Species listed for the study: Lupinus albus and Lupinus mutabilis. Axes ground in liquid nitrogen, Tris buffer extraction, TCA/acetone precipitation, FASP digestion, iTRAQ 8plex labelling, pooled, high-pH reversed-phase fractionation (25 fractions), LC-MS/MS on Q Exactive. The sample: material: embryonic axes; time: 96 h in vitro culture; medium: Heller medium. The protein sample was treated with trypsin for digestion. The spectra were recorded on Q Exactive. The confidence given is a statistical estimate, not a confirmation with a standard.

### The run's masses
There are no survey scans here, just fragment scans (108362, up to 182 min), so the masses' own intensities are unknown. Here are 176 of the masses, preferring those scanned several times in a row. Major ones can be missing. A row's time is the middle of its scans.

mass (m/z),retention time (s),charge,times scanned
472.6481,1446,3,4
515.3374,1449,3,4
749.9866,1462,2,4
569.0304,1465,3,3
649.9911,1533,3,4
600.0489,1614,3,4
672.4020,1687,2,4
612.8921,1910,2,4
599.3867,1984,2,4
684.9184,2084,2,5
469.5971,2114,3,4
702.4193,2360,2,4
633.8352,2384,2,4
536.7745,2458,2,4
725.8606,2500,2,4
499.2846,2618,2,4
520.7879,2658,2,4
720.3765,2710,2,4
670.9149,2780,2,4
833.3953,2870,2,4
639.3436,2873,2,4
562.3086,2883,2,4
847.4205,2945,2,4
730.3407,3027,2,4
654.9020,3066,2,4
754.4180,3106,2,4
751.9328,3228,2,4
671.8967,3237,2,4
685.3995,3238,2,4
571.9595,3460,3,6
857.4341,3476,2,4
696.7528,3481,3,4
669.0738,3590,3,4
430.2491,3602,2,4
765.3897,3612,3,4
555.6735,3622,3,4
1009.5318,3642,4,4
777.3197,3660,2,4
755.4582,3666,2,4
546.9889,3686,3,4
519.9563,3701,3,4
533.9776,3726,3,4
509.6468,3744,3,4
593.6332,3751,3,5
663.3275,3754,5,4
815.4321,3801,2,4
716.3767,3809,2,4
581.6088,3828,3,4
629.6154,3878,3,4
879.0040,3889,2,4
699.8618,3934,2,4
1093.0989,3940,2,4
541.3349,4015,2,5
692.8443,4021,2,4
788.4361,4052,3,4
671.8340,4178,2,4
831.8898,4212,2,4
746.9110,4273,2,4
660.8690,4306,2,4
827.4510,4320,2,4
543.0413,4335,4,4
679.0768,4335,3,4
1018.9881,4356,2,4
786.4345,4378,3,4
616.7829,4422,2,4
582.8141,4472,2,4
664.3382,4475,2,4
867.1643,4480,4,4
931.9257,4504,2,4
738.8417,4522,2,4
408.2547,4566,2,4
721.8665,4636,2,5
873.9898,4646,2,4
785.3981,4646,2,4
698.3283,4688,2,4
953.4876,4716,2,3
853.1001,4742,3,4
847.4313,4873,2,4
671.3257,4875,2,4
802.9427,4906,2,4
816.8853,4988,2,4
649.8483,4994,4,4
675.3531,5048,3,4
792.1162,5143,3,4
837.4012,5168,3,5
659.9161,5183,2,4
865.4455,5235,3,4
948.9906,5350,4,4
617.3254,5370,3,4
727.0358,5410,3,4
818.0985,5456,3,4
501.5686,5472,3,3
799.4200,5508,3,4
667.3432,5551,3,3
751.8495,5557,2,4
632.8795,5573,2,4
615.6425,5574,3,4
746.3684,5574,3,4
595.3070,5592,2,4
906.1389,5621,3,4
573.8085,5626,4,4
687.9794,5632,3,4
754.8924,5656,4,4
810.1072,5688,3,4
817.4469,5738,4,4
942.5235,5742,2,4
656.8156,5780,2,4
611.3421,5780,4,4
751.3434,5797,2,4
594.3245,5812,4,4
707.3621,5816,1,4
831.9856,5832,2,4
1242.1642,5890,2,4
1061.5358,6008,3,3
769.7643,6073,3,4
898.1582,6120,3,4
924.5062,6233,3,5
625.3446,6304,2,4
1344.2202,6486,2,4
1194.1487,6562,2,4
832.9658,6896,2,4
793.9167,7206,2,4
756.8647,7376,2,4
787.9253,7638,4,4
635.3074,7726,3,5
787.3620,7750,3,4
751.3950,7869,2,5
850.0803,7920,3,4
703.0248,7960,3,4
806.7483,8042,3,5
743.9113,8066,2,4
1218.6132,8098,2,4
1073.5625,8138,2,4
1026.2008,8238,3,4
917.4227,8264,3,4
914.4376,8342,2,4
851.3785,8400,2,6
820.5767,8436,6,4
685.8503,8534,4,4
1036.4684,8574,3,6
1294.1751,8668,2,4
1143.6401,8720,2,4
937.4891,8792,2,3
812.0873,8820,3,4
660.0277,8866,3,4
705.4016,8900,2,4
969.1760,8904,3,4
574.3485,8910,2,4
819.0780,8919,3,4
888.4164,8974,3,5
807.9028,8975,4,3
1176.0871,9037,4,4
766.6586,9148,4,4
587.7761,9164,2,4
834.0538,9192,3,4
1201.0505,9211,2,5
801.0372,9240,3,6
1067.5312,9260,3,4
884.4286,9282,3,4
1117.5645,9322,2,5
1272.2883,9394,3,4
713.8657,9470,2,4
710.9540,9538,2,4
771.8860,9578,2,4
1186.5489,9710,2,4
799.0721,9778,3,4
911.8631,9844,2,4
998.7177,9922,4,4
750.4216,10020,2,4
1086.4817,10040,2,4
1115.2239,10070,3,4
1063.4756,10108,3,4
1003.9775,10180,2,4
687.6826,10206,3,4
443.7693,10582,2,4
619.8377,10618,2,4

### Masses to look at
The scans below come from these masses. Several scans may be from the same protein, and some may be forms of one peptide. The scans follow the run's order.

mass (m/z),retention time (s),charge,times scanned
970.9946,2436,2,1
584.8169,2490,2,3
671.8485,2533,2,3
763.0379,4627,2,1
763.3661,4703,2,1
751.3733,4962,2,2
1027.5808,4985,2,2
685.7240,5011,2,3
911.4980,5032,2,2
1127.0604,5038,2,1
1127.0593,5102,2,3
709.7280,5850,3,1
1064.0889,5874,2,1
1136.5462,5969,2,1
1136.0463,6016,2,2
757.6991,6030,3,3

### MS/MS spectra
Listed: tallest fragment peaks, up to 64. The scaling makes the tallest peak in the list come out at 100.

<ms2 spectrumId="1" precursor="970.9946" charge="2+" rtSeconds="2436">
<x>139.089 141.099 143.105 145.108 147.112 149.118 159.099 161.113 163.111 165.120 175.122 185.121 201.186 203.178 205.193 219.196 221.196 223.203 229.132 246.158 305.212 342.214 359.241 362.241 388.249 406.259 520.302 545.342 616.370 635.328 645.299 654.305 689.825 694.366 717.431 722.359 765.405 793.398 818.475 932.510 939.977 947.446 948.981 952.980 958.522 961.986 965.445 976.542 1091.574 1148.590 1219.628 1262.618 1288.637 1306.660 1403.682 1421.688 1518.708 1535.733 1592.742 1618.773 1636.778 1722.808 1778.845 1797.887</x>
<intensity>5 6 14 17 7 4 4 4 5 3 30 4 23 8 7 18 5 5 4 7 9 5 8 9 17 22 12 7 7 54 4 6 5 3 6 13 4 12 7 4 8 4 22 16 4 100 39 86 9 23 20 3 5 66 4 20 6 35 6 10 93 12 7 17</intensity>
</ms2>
Interpreted peaks: 175.122 = y1; 246.158 = y2; 359.241 = y3; 545.342 = y5; 616.370 = y6; 717.431 = y7; 818.475 = y8; 976.542 = y10; 1091.574 = y11; 1148.590 = y12; 1219.628 = y13; 1306.660 = y14; 1421.688 = y15; 1535.733 = y16; 406.259 = b1; 520.302 = b2; 635.328 = b3; 722.359 = b4; 793.398 = b5; 965.445 = b7; 229.132 = y2-NH3; 342.214 = y3-NH3; 958.522 = y10-H2O; 1288.637 = y14-H2O; 1403.682 = y15-H2O; 1518.708 = y16-NH3; 947.446 = b7-H2O; 694.366 = a4; 765.405 = a5; 961.986 = p-H2O(2+); 305.212 = cleaved tag
Shortlist:
1. [iTRAQ8plex]-TNDSAGDGTTTASVLAR: high
Source protein: RuBisCO large subunit-binding protein subunit alpha (Lalb_Chr19g0137081, A0A6A4NV51, Lupinus albus)

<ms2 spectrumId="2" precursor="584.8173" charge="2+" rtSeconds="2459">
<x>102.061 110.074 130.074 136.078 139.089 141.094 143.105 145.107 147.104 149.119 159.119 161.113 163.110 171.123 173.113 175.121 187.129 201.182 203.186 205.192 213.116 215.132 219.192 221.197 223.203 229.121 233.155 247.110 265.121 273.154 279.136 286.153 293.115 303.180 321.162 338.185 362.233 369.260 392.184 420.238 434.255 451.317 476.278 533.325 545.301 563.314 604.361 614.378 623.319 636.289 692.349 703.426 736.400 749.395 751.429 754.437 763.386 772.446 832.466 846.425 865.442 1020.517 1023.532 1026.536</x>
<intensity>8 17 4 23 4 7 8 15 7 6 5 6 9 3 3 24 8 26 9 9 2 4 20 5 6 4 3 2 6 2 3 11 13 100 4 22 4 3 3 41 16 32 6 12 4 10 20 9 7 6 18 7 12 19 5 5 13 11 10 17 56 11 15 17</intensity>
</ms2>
Interpreted peaks: 175.121 = y1; 303.180 = y2; 749.395 = y6; 420.238 = b1; 533.325 = b2; 604.361 = b3; 751.429 = b4; 286.153 = y2-NH3
Shortlist:
1. [iTRAQ8plex]-DIAFDQR: fairly high
Source protein: RuBisCO large subunit-binding protein subunit alpha (Lalb_Chr19g0137081, A0A6A4NV51, Lupinus albus)

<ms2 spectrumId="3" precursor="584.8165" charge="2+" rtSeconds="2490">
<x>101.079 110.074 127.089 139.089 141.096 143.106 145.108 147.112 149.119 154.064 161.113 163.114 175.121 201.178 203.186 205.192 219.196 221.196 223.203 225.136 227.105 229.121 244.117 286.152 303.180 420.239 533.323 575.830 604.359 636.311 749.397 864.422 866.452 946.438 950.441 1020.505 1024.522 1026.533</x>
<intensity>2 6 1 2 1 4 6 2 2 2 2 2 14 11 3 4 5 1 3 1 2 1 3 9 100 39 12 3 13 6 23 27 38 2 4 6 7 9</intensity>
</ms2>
Same precursor as scan 2. Recurring here: scan 2's b1, b2, b3, y1, y2 and y6.
Interpreted peaks: 175.121 = y1; 303.180 = y2; 636.311 = y5; 749.397 = y6; 420.239 = b1; 533.323 = b2; 604.359 = b3; 866.452 = b5; 286.152 = y2-NH3
Shortlist:
1. [iTRAQ8plex]-DIAFDQR: fairly high
Source protein: RuBisCO large subunit-binding protein subunit alpha (Lalb_Chr19g0137081, A0A6A4NV51, Lupinus albus)

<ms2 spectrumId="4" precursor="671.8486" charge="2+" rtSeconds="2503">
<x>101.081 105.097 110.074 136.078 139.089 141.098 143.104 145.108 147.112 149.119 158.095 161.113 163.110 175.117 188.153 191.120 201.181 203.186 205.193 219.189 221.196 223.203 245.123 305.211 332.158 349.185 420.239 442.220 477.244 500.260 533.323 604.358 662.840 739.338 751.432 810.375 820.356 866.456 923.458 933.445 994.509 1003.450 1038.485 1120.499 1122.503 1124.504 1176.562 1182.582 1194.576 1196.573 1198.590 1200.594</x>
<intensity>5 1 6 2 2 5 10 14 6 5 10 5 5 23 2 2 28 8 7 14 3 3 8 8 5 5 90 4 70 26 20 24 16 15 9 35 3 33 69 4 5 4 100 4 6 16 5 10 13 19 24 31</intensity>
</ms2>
Interpreted peaks: 175.117 = y1; 349.185 = y3; 477.244 = y4; 739.338 = y6; 810.375 = y7; 923.458 = y8; 420.239 = b1; 533.323 = b2; 604.358 = b3; 751.432 = b4; 866.456 = b5; 994.509 = b6; 158.095 = y1-NH3; 245.123 = y2-NH3; 332.158 = y3-NH3; 662.840 = p-H2O(2+); 305.211 = cleaved tag
Shortlist:
1. [iTRAQ8plex]-DIAFDQSSR: high
Source protein: a variant or close relative of RuBisCO large subunit-binding protein subunit alpha (Lalb_Chr19g0137081, A0A6A4NV51, Lupinus albus)

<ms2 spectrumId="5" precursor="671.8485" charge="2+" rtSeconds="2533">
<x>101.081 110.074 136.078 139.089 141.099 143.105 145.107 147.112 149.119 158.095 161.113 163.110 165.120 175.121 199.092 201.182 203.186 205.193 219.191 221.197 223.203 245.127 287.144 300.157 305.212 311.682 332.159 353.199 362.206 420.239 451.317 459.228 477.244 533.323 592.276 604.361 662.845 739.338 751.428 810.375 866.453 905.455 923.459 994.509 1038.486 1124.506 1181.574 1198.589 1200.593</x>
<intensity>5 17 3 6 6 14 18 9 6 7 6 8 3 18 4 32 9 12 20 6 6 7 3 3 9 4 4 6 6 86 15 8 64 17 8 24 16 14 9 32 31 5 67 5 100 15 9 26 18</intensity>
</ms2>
The same precursor as scan 4. Recurring here: that scan's b4, b5, b6, y1, y4, y6, y7 and y8.
Interpreted peaks: 175.121 = y1; 477.244 = y4; 592.276 = y5; 739.338 = y6; 810.375 = y7; 923.459 = y8; 420.239 = b1; 533.323 = b2; 604.361 = b3; 751.428 = b4; 866.453 = b5; 994.509 = b6; 158.095 = y1-NH3; 245.127 = y2-NH3; 332.159 = y3-NH3; 459.228 = y4-H2O; 905.455 = y8-H2O; 662.845 = p-H2O(2+); 305.212 = cleaved tag
Shortlist:
1. [iTRAQ8plex]-DIAFDQSSR: high
Source protein: a variant or close relative of RuBisCO large subunit-binding protein subunit alpha (Lalb_Chr19g0137081, A0A6A4NV51, Lupinus albus)

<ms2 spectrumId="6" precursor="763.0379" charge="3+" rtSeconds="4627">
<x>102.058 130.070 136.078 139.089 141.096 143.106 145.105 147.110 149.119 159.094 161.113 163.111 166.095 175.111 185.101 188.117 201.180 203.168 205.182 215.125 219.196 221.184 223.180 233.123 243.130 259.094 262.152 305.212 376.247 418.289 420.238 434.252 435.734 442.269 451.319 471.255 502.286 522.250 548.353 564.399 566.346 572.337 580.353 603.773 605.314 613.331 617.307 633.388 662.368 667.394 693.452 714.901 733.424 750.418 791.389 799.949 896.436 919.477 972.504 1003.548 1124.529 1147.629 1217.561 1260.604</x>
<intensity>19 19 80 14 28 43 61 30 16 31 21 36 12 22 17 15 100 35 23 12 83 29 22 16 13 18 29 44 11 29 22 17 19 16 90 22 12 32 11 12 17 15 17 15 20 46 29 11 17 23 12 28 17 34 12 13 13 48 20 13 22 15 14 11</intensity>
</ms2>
Interpreted peaks: 451.319 = y1; 566.346 = y2; 667.394 = y3; 605.314 = b3; 791.389 = b4; 1124.529 = b7; 136.078 = imm. Y; 159.094 = imm. W; 305.212 = cleaved tag
Shortlist:
1. [iTRAQ8plex]-NGEWEFGYNAM[Oxidation]TDK[iTRAQ8plex] via the M+1 peak: medium
Source protein: RuBisCO large subunit-binding protein subunit alpha (Lalb_Chr19g0137081, A0A6A4NV51, Lupinus albus), if the peptide is right

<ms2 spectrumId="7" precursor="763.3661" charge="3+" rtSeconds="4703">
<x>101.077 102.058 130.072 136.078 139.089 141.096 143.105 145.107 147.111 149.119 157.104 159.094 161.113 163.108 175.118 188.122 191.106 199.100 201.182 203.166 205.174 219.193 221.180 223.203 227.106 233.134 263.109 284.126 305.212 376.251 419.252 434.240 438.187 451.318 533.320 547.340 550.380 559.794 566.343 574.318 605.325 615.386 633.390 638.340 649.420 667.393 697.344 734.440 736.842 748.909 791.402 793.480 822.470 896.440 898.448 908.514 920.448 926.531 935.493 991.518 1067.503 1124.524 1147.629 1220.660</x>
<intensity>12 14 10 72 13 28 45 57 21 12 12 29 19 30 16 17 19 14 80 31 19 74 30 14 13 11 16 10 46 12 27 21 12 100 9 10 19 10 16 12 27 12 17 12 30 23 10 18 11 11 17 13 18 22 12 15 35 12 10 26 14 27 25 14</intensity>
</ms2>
Interpreted peaks: 451.318 = y1; 566.343 = y2; 667.393 = y3; 419.252 = b1; 605.325 = b3; 791.402 = b4; 920.448 = b5; 1067.503 = b6; 1124.524 = b7; 136.078 = imm. Y; 159.094 = imm. W; 305.212 = cleaved tag
Shortlist:
1. [iTRAQ8plex]-NGEWEFGYNAM[Oxidation]TDK[iTRAQ8plex] via the M+2 peak: low
2. [iTRAQ8plex]-NGEWEFGYN[Deamidated]AM[Oxidation]TDK[iTRAQ8plex] via the M+1 peak: low
Source protein: RuBisCO large subunit-binding protein subunit alpha (Lalb_Chr19g0137081, A0A6A4NV51, Lupinus albus)

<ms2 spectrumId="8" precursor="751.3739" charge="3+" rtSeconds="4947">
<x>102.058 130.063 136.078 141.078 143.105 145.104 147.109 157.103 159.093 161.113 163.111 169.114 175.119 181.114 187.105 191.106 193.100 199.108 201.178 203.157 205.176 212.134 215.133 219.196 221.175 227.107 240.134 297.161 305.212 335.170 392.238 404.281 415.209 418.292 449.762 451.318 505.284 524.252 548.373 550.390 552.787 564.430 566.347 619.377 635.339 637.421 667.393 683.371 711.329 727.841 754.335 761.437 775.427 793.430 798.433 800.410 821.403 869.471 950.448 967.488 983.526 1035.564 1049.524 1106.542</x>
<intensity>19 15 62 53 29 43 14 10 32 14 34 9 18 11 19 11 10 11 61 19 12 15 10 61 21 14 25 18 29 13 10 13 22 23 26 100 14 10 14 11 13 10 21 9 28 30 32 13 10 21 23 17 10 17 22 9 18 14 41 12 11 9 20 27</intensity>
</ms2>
Interpreted peaks: 451.318 = y1; 566.347 = y2; 667.393 = y3; 798.433 = y4; 869.471 = y5; 983.526 = y6; 635.339 = b3; 821.403 = b4; 950.448 = b5; 1049.524 = b6; 1106.542 = b7; 136.078 = imm. Y; 159.093 = imm. W; 305.212 = cleaved tag
Shortlist:
1. [iTRAQ8plex]-NSEWEVGYNAMTDK[iTRAQ8plex]: high
Source protein: a variant or close relative of RuBisCO large subunit-binding protein subunit alpha (Lalb_Chr19g0137081, A0A6A4NV51, Lupinus albus)

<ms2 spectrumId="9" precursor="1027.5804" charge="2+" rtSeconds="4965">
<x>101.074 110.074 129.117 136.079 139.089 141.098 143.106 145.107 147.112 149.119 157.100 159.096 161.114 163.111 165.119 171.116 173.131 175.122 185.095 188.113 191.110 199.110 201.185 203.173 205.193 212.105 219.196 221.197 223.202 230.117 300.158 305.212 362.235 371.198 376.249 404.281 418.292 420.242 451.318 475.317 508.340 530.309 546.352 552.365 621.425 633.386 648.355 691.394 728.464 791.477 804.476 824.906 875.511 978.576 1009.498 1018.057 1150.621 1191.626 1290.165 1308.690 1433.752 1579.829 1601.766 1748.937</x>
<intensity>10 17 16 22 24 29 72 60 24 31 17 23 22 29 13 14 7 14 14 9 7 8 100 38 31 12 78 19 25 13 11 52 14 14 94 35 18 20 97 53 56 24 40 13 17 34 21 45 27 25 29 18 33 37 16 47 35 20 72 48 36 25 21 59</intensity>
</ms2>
Interpreted peaks: 451.318 = y1; 508.340 = y2; 621.425 = y3; 978.576 = y6; 1150.621 = y8; 1308.690 = y10; 1579.829 = y13; 376.249 = b1; 475.317 = b2; 546.352 = b3; 633.386 = b4; 1191.626 = b10; 1433.752 = b12; 728.464 = b5-H2O; 305.212 = cleaved tag
Shortlist:
1. [iTRAQ8plex]-AVASISAGN[Deamidated]DELIGK[iTRAQ8plex]: high
Source protein: RuBisCO large subunit-binding protein subunit alpha (Lalb_Chr19g0137081, A0A6A4NV51, Lupinus albus)

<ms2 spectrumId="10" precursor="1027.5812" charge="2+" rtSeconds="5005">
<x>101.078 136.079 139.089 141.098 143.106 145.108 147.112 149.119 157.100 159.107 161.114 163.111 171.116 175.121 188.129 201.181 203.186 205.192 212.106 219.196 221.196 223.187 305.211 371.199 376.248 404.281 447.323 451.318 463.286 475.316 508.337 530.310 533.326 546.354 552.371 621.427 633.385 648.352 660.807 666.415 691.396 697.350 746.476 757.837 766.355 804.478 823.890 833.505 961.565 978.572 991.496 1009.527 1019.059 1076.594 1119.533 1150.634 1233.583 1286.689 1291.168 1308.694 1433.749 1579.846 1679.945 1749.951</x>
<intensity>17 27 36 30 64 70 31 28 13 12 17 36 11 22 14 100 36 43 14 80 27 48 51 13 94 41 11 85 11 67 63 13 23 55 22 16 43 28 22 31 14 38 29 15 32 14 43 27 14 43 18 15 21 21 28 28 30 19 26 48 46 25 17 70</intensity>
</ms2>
Same precursor as scan 9. The peaks in common include scan 9's b12, y1, y2, y3, y6, y8, y10 and y13.
Interpreted peaks: 451.318 = y1; 508.337 = y2; 621.427 = y3; 978.572 = y6; 1150.634 = y8; 1308.694 = y10; 1579.846 = y13; 376.248 = b1; 475.316 = b2; 546.354 = b3; 633.385 = b4; 746.476 = b5; 833.505 = b6; 961.565 = b8; 1076.594 = b9; 1433.749 = b12; 447.323 = a2; 1019.059 = p-NH3(2+); 305.211 = cleaved tag
Shortlist:
1. [iTRAQ8plex]-AVASISAGN[Deamidated]DELIGK[iTRAQ8plex]: high
Source protein: RuBisCO large subunit-binding protein subunit alpha (Lalb_Chr19g0137081, A0A6A4NV51, Lupinus albus)

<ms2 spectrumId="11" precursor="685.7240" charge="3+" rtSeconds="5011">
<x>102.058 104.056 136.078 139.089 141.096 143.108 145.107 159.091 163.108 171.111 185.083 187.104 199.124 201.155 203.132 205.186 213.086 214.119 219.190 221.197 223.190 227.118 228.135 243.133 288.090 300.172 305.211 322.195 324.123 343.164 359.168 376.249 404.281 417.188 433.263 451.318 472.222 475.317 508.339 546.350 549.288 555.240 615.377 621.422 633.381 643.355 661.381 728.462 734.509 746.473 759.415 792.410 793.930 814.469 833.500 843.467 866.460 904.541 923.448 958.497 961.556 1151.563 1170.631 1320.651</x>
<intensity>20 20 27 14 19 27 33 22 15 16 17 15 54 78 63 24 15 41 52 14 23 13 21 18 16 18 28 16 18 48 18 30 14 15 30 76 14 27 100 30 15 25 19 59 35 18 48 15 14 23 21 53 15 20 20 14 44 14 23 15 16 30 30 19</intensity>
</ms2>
Interpreted peaks: 451.318 = y1; 508.339 = y2; 621.422 = y3; 734.509 = y4; 376.249 = b1; 475.317 = b2; 546.350 = b3; 633.381 = b4; 746.473 = b5; 833.500 = b6; 904.541 = b7; 961.556 = b8; 1320.651 = b11; 615.377 = b4-H2O; 728.462 = b5-H2O; 305.211 = cleaved tag
Shortlist:
1. [iTRAQ8plex]-AVASISAGN[Deamidated]DELIGK[iTRAQ8plex] via the M+1 peak: fairly high
Source protein: RuBisCO large subunit-binding protein subunit alpha (Lalb_Chr19g0137081, A0A6A4NV51, Lupinus albus)

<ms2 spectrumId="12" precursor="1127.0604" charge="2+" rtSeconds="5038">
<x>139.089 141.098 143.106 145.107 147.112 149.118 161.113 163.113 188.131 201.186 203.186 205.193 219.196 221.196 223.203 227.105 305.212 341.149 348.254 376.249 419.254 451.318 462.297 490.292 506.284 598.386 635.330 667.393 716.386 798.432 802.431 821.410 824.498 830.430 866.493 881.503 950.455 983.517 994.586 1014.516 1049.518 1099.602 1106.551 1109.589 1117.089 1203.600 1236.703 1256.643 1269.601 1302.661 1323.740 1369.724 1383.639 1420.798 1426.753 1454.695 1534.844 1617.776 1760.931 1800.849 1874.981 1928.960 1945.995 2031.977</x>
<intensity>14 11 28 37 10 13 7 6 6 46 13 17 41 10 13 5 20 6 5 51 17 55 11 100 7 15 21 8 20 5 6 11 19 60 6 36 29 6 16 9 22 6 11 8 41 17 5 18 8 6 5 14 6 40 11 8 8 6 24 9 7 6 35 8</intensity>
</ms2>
Interpreted peaks: 451.318 = y1; 667.393 = y3; 798.432 = y4; 983.517 = y6; 1203.600 = y8; 1302.661 = y9; 1617.776 = y11; 419.254 = b1; 506.284 = b2; 635.330 = b3; 821.410 = b4; 950.455 = b5; 1049.518 = b6; 1106.551 = b7; 1269.601 = b8; 1383.639 = b9; 1454.695 = b10; 305.212 = cleaved tag
Shortlist:
1. [iTRAQ8plex]-NSEWEVGYNAMTDK[iTRAQ8plex] via the M+1 peak: high
Source protein: a variant or close relative of RuBisCO large subunit-binding protein subunit alpha (Lalb_Chr19g0137081, A0A6A4NV51, Lupinus albus)

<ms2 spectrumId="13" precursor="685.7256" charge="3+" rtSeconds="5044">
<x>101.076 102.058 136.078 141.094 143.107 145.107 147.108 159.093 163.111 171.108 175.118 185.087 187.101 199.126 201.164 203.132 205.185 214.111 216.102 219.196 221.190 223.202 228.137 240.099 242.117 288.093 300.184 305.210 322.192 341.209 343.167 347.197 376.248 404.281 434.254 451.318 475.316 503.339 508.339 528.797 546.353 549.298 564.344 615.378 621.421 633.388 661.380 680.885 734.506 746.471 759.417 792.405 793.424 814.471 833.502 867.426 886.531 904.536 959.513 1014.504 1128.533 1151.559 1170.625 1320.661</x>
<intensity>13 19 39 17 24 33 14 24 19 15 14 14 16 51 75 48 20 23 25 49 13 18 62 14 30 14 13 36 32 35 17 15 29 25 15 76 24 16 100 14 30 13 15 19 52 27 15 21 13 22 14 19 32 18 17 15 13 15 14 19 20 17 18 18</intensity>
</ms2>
Interpreted peaks: 451.318 = y1; 508.339 = y2; 621.421 = y3; 734.506 = y4; 376.248 = b1; 475.316 = b2; 546.353 = b3; 633.388 = b4; 746.471 = b5; 833.502 = b6; 904.536 = b7; 1320.661 = b11; 615.378 = b4-H2O; 886.531 = b7-H2O; 305.210 = cleaved tag
Shortlist:
1. [iTRAQ8plex]-AVASISAGN[Deamidated]DELIGK[iTRAQ8plex] via the M+1 peak: fairly high
Source protein: RuBisCO large subunit-binding protein subunit alpha (Lalb_Chr19g0137081, A0A6A4NV51, Lupinus albus)

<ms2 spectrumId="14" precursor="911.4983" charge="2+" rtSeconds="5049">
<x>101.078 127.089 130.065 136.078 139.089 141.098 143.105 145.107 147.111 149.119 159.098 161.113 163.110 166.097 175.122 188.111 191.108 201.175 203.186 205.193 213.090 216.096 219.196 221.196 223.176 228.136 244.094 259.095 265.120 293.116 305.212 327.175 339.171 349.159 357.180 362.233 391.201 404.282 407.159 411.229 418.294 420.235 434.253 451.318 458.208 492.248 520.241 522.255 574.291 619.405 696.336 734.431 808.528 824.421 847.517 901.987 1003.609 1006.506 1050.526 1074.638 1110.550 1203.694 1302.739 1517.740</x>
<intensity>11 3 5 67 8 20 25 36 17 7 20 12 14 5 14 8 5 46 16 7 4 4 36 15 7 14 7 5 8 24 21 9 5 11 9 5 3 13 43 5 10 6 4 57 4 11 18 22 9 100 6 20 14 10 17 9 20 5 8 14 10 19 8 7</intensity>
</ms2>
Interpreted peaks: 451.318 = y1; 619.405 = y3; 734.431 = y4; 847.517 = y5; 1003.609 = y7; 1074.638 = y8; 1203.694 = y9; 1302.739 = y10; 293.116 = b2; 407.159 = b3; 520.241 = b4; 265.120 = a2; 492.248 = a4; 216.096 = internal-EN-CO; 228.136 = internal-NL; 244.094 = internal-EN; 357.180 = internal-ENL; 136.078 = imm. Y; 305.212 = cleaved tag
Shortlist:
1. YENLVEAGVIDPAK[iTRAQ8plex]: high
Source protein: RuBisCO large subunit-binding protein subunit alpha (Lalb_Chr19g0137081, A0A6A4NV51, Lupinus albus)

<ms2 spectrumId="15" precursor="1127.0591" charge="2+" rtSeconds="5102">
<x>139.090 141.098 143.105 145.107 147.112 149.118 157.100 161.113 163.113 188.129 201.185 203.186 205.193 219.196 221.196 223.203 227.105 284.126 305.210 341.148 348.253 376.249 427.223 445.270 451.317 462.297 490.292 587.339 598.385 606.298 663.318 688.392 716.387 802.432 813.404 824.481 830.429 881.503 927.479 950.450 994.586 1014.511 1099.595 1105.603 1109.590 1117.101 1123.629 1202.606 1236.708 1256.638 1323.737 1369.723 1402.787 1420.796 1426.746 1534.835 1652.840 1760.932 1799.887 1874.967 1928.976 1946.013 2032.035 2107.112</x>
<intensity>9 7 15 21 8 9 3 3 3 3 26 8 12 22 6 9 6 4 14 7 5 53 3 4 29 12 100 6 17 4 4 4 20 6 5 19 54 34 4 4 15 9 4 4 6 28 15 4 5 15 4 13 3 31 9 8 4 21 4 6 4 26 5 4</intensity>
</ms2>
Interpreted peaks: 451.317 = y1; 950.450 = b5; 305.210 = cleaved tag
Shortlist:
1. [iTRAQ8plex]-NSEWEVGYNAMTDK[iTRAQ8plex] via the M+1 peak: low
Source protein: a variant or close relative of RuBisCO large subunit-binding protein subunit alpha (Lalb_Chr19g0137081, A0A6A4NV51, Lupinus albus), if the peptide is right

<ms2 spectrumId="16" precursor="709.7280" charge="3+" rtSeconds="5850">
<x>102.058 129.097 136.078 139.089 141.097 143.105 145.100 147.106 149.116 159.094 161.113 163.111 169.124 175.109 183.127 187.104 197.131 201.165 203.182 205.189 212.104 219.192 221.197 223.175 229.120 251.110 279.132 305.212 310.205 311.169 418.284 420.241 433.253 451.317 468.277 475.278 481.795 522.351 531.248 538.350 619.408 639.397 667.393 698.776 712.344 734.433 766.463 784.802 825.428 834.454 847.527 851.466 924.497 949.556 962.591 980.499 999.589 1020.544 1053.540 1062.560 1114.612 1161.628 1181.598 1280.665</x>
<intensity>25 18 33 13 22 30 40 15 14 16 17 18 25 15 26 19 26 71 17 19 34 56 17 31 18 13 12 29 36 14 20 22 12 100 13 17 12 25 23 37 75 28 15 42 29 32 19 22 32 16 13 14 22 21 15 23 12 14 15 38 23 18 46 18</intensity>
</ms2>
Relative to scan 14, the neutral mass is about 305.18 Da heavier. The peaks in common include that scan's y1, y3 and y4. Shifted by that mass: that scan's b3 to 712.344, b4 to 825.428.
Interpreted peaks: 451.317 = y1; 522.351 = y2; 619.408 = y3; 310.205 = y3(2+); 734.433 = y4; 468.277 = b1; 712.344 = b3; 825.428 = b4; 924.497 = b5; 1053.540 = b6; 1181.598 = b8; 1280.665 = b9; 305.212 = cleaved tag
Shortlist:
1. [iTRAQ8plex]-YEN[Deamidated]LVEAGVIDPAK[iTRAQ8plex]: high
Source protein: RuBisCO large subunit-binding protein subunit alpha (Lalb_Chr19g0137081, A0A6A4NV51, Lupinus albus)

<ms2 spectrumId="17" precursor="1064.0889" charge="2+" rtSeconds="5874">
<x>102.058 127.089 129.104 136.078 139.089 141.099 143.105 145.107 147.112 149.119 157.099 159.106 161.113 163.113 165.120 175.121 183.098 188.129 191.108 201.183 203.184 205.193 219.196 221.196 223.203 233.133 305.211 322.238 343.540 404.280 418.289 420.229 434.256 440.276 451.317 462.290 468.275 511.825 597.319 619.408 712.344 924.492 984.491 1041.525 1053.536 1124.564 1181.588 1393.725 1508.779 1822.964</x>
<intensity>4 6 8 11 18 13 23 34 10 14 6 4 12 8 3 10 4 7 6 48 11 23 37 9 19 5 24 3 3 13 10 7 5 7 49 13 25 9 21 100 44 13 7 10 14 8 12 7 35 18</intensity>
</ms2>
Same neutral mass as scan 16, in a different charge state and at about the same time. Shared peaks include scan 16's b1, b3, b5, b6, b8, y1 and y3.
Interpreted peaks: 451.317 = y1; 619.408 = y3; 468.275 = b1; 597.319 = b2; 712.344 = b3; 924.492 = b5; 1053.536 = b6; 1124.564 = b7; 1181.588 = b8; 1393.725 = b10; 1508.779 = b11; 440.276 = a1; 136.078 = imm. Y; 305.211 = cleaved tag
Shortlist:
1. [iTRAQ8plex]-YEN[Deamidated]LVEAGVIDPAK[iTRAQ8plex]: high
Source protein: RuBisCO large subunit-binding protein subunit alpha (Lalb_Chr19g0137081, A0A6A4NV51, Lupinus albus)

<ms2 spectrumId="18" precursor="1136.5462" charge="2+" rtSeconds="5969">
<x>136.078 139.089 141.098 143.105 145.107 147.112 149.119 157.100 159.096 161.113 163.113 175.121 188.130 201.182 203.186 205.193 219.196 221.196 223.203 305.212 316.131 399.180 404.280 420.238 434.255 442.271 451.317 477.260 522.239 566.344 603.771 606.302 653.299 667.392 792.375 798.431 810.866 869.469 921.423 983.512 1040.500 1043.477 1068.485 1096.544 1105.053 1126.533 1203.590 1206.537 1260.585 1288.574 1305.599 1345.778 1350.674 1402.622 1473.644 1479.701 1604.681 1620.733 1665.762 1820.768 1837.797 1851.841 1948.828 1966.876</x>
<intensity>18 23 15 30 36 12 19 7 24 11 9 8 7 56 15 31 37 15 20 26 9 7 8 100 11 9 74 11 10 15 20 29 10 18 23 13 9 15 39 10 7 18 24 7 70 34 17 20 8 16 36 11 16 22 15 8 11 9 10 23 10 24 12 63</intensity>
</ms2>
Interpreted peaks: 451.317 = y1; 566.344 = y2; 667.392 = y3; 798.431 = y4; 869.469 = y5; 983.512 = y6; 1203.590 = y8; 1350.674 = y9; 1479.701 = y10; 1851.841 = y13; 420.238 = b1; 477.260 = b2; 606.302 = b3; 792.375 = b4; 921.423 = b5; 1068.485 = b6; 1288.574 = b8; 1402.622 = b9; 1473.644 = b10; 1604.681 = b11; 1820.768 = b13; 1040.500 = a6; 1260.585 = a8; 316.131 = internal-EW; 305.212 = cleaved tag
Shortlist:
1. [iTRAQ8plex]-N[Deamidated]GEWEFGYNAMTDK[iTRAQ8plex] via the M+1 peak: fairly high
Source protein: RuBisCO large subunit-binding protein subunit alpha (Lalb_Chr19g0137081, A0A6A4NV51, Lupinus albus)

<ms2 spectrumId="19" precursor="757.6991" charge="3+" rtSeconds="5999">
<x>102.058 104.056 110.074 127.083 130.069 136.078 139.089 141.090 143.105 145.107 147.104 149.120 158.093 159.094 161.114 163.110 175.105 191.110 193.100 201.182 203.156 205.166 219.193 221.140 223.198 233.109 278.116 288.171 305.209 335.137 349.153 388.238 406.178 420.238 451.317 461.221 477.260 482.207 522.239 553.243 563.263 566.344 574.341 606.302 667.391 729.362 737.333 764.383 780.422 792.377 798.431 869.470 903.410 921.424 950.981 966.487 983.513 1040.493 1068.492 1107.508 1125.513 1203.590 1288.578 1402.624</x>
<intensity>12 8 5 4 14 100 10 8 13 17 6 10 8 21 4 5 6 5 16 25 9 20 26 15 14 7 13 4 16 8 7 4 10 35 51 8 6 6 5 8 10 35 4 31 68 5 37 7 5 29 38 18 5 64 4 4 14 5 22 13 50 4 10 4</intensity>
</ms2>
Interpreted peaks: 451.317 = y1; 566.344 = y2; 667.391 = y3; 798.431 = y4; 869.470 = y5; 983.513 = y6; 1203.590 = y8; 420.238 = b1; 477.260 = b2; 606.302 = b3; 792.377 = b4; 921.424 = b5; 1068.492 = b6; 1125.513 = b7; 1288.578 = b8; 1402.624 = b9; 780.422 = y4-H2O; 966.487 = y6-NH3; 903.410 = b5-H2O; 1107.508 = b7-H2O; 764.383 = a4; 1040.493 = a6; 335.137 = internal-GYN
Shortlist:
1. [iTRAQ8plex]-N[Deamidated]GEWEFGYNAMTDK[iTRAQ8plex]: high
Source protein: RuBisCO large subunit-binding protein subunit alpha (Lalb_Chr19g0137081, A0A6A4NV51, Lupinus albus)

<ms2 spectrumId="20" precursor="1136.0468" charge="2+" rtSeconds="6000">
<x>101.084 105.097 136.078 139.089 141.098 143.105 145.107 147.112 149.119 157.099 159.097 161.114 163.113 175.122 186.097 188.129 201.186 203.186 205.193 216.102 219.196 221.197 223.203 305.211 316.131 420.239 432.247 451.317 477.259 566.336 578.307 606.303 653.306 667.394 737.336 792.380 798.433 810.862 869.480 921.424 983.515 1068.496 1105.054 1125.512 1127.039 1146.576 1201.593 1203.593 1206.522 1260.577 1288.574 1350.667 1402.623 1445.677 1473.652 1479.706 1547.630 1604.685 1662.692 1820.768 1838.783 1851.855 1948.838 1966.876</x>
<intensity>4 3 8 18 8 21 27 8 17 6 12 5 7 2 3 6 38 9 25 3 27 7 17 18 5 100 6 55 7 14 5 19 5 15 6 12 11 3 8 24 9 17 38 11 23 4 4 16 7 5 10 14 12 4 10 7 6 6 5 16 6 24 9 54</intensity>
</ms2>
Same neutral mass as scan 19, in a different charge state and at about the same time. Recurring here: scan 19's b9, y1, y2, y3, y4, y5, y6 and y8.
Interpreted peaks: 451.317 = y1; 566.336 = y2; 667.394 = y3; 798.433 = y4; 869.480 = y5; 983.515 = y6; 1146.576 = y7; 1203.593 = y8; 1350.667 = y9; 1479.706 = y10; 1851.855 = y13; 420.239 = b1; 477.259 = b2; 606.303 = b3; 792.380 = b4; 921.424 = b5; 1068.496 = b6; 1125.512 = b7; 1288.574 = b8; 1402.623 = b9; 1473.652 = b10; 1604.685 = b11; 1820.768 = b13; 578.307 = a3; 1260.577 = a8; 1127.039 = p-H2O(2+); 316.131 = internal-EW; 136.078 = imm. Y; 305.211 = cleaved tag
Shortlist:
1. [iTRAQ8plex]-N[Deamidated]GEWEFGYNAMTDK[iTRAQ8plex]: high
Source protein: RuBisCO large subunit-binding protein subunit alpha (Lalb_Chr19g0137081, A0A6A4NV51, Lupinus albus)

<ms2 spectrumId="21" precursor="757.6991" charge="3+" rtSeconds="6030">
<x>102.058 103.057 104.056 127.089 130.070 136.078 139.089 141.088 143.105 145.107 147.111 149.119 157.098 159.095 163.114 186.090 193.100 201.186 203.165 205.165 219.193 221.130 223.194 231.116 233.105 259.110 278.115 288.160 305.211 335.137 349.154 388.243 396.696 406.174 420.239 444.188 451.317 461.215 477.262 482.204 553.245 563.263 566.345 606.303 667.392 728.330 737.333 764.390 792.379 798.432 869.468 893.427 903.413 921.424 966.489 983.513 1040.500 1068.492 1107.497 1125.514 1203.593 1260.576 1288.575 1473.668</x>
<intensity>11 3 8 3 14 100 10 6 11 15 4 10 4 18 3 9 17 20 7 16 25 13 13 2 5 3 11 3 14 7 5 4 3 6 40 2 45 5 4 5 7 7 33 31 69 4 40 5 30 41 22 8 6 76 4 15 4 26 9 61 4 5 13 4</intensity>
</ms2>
Same precursor as scan 19. Recurring here: scan 19's b8, y1, y2, y3, y4, y5, y6 and y8.
Interpreted peaks: 451.317 = y1; 566.345 = y2; 667.392 = y3; 798.432 = y4; 869.468 = y5; 983.513 = y6; 1203.593 = y8; 420.239 = b1; 477.262 = b2; 606.303 = b3; 792.379 = b4; 921.424 = b5; 1068.492 = b6; 1125.514 = b7; 1288.575 = b8; 1473.668 = b10; 966.489 = y6-NH3; 903.413 = b5-H2O; 1107.497 = b7-H2O; 764.390 = a4; 893.427 = a5; 1040.500 = a6; 1260.576 = a8; 278.115 = internal-YN; 335.137 = internal-GYN; 406.174 = internal-GYNA; 482.204 = internal-FGYN; 305.211 = cleaved tag
Shortlist:
1. [iTRAQ8plex]-N[Deamidated]GEWEFGYNAMTDK[iTRAQ8plex]: high
Source protein: RuBisCO large subunit-binding protein subunit alpha (Lalb_Chr19g0137081, A0A6A4NV51, Lupinus albus)

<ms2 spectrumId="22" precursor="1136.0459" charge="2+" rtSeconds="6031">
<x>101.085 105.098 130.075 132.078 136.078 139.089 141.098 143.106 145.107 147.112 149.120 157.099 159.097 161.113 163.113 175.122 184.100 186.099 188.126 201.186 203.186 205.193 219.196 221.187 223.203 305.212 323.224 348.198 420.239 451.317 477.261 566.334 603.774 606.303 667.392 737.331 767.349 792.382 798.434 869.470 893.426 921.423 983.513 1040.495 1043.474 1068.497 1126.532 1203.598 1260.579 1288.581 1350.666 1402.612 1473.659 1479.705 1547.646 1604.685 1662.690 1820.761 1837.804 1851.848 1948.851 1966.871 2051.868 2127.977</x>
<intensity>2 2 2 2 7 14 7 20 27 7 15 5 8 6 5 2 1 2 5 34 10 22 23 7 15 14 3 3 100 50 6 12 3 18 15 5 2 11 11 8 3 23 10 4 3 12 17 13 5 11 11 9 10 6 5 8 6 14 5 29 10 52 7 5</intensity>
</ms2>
The same neutral mass as scan 19, at another charge. Recurring here: that scan's b8, b9, y1, y3, y4, y5, y6 and y8.
Interpreted peaks: 451.317 = y1; 667.392 = y3; 798.434 = y4; 869.470 = y5; 983.513 = y6; 1203.598 = y8; 1350.666 = y9; 1479.705 = y10; 1851.848 = y13; 420.239 = b1; 477.261 = b2; 606.303 = b3; 792.382 = b4; 921.423 = b5; 1068.497 = b6; 1288.581 = b8; 1402.612 = b9; 1473.659 = b10; 1604.685 = b11; 1820.761 = b13; 893.426 = a5; 1040.495 = a6; 1260.579 = a8; 305.212 = cleaved tag
Shortlist:
1. [iTRAQ8plex]-N[Deamidated]GEWEFGYNAMTDK[iTRAQ8plex]: high
Source protein: RuBisCO large subunit-binding protein subunit alpha (Lalb_Chr19g0137081, A0A6A4NV51, Lupinus albus)

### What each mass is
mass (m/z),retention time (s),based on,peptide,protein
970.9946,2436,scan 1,[iTRAQ8plex]-TNDSAGDGTTTASVLAR,RuBisCO large subunit-binding protein subunit alpha (A0A6A4NV51)
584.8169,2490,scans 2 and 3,[iTRAQ8plex]-DIAFDQR,RuBisCO large subunit-binding protein subunit alpha (A0A6A4NV51)
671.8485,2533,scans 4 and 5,[iTRAQ8plex]-DIAFDQSSR,a variant or close relative of RuBisCO large subunit-binding protein subunit alpha (A0A6A4NV51)
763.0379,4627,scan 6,[iTRAQ8plex]-NGEWEFGYNAM[Oxidation]TDK[iTRAQ8plex] via the M+1 peak (uncertain),"RuBisCO large subunit-binding protein subunit alpha (A0A6A4NV51), if the peptide is right"
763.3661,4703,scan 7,[iTRAQ8plex]-NGEWEFGYNAM[Oxidation]TDK[iTRAQ8plex] via the M+2 peak (uncertain),RuBisCO large subunit-binding protein subunit alpha (A0A6A4NV51)
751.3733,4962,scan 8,[iTRAQ8plex]-NSEWEVGYNAMTDK[iTRAQ8plex],a variant or close relative of RuBisCO large subunit-binding protein subunit alpha (A0A6A4NV51)
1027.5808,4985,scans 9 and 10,[iTRAQ8plex]-AVASISAGN[Deamidated]DELIGK[iTRAQ8plex],RuBisCO large subunit-binding protein subunit alpha (A0A6A4NV51)
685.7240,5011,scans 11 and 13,[iTRAQ8plex]-AVASISAGN[Deamidated]DELIGK[iTRAQ8plex] via the M+1 peak,RuBisCO large subunit-binding protein subunit alpha (A0A6A4NV51)
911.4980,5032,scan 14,YENLVEAGVIDPAK[iTRAQ8plex],RuBisCO large subunit-binding protein subunit alpha (A0A6A4NV51)
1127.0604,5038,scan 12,[iTRAQ8plex]-NSEWEVGYNAMTDK[iTRAQ8plex] via the M+1 peak,a variant or close relative of RuBisCO large subunit-binding protein subunit alpha (A0A6A4NV51)
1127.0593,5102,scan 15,[iTRAQ8plex]-NSEWEVGYNAMTDK[iTRAQ8plex] via the M+1 peak (only a guess),"a variant or close relative of RuBisCO large subunit-binding protein subunit alpha (A0A6A4NV51), if the peptide is right"
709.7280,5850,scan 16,[iTRAQ8plex]-YEN[Deamidated]LVEAGVIDPAK[iTRAQ8plex],RuBisCO large subunit-binding protein subunit alpha (A0A6A4NV51)
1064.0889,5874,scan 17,[iTRAQ8plex]-YEN[Deamidated]LVEAGVIDPAK[iTRAQ8plex],RuBisCO large subunit-binding protein subunit alpha (A0A6A4NV51)
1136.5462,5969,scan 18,[iTRAQ8plex]-N[Deamidated]GEWEFGYNAMTDK[iTRAQ8plex] via the M+1 peak,RuBisCO large subunit-binding protein subunit alpha (A0A6A4NV51)
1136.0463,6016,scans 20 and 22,[iTRAQ8plex]-N[Deamidated]GEWEFGYNAMTDK[iTRAQ8plex],RuBisCO large subunit-binding protein subunit alpha (A0A6A4NV51)
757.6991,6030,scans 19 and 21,[iTRAQ8plex]-N[Deamidated]GEWEFGYNAMTDK[iTRAQ8plex],RuBisCO large subunit-binding protein subunit alpha (A0A6A4NV51)

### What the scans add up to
- Scans 1, 2, 3, 4, 5, 7, 8, 9, 10, 11, 12, 13, 14, 16, 17, 18, 19, 20, 21 and 22: 7 peptides of RuBisCO large subunit-binding protein subunit alpha (Lalb_Chr19g0137081, A0A6A4NV51, Lupinus albus) or of its close relatives. Scans 6 and 15 may belong here too.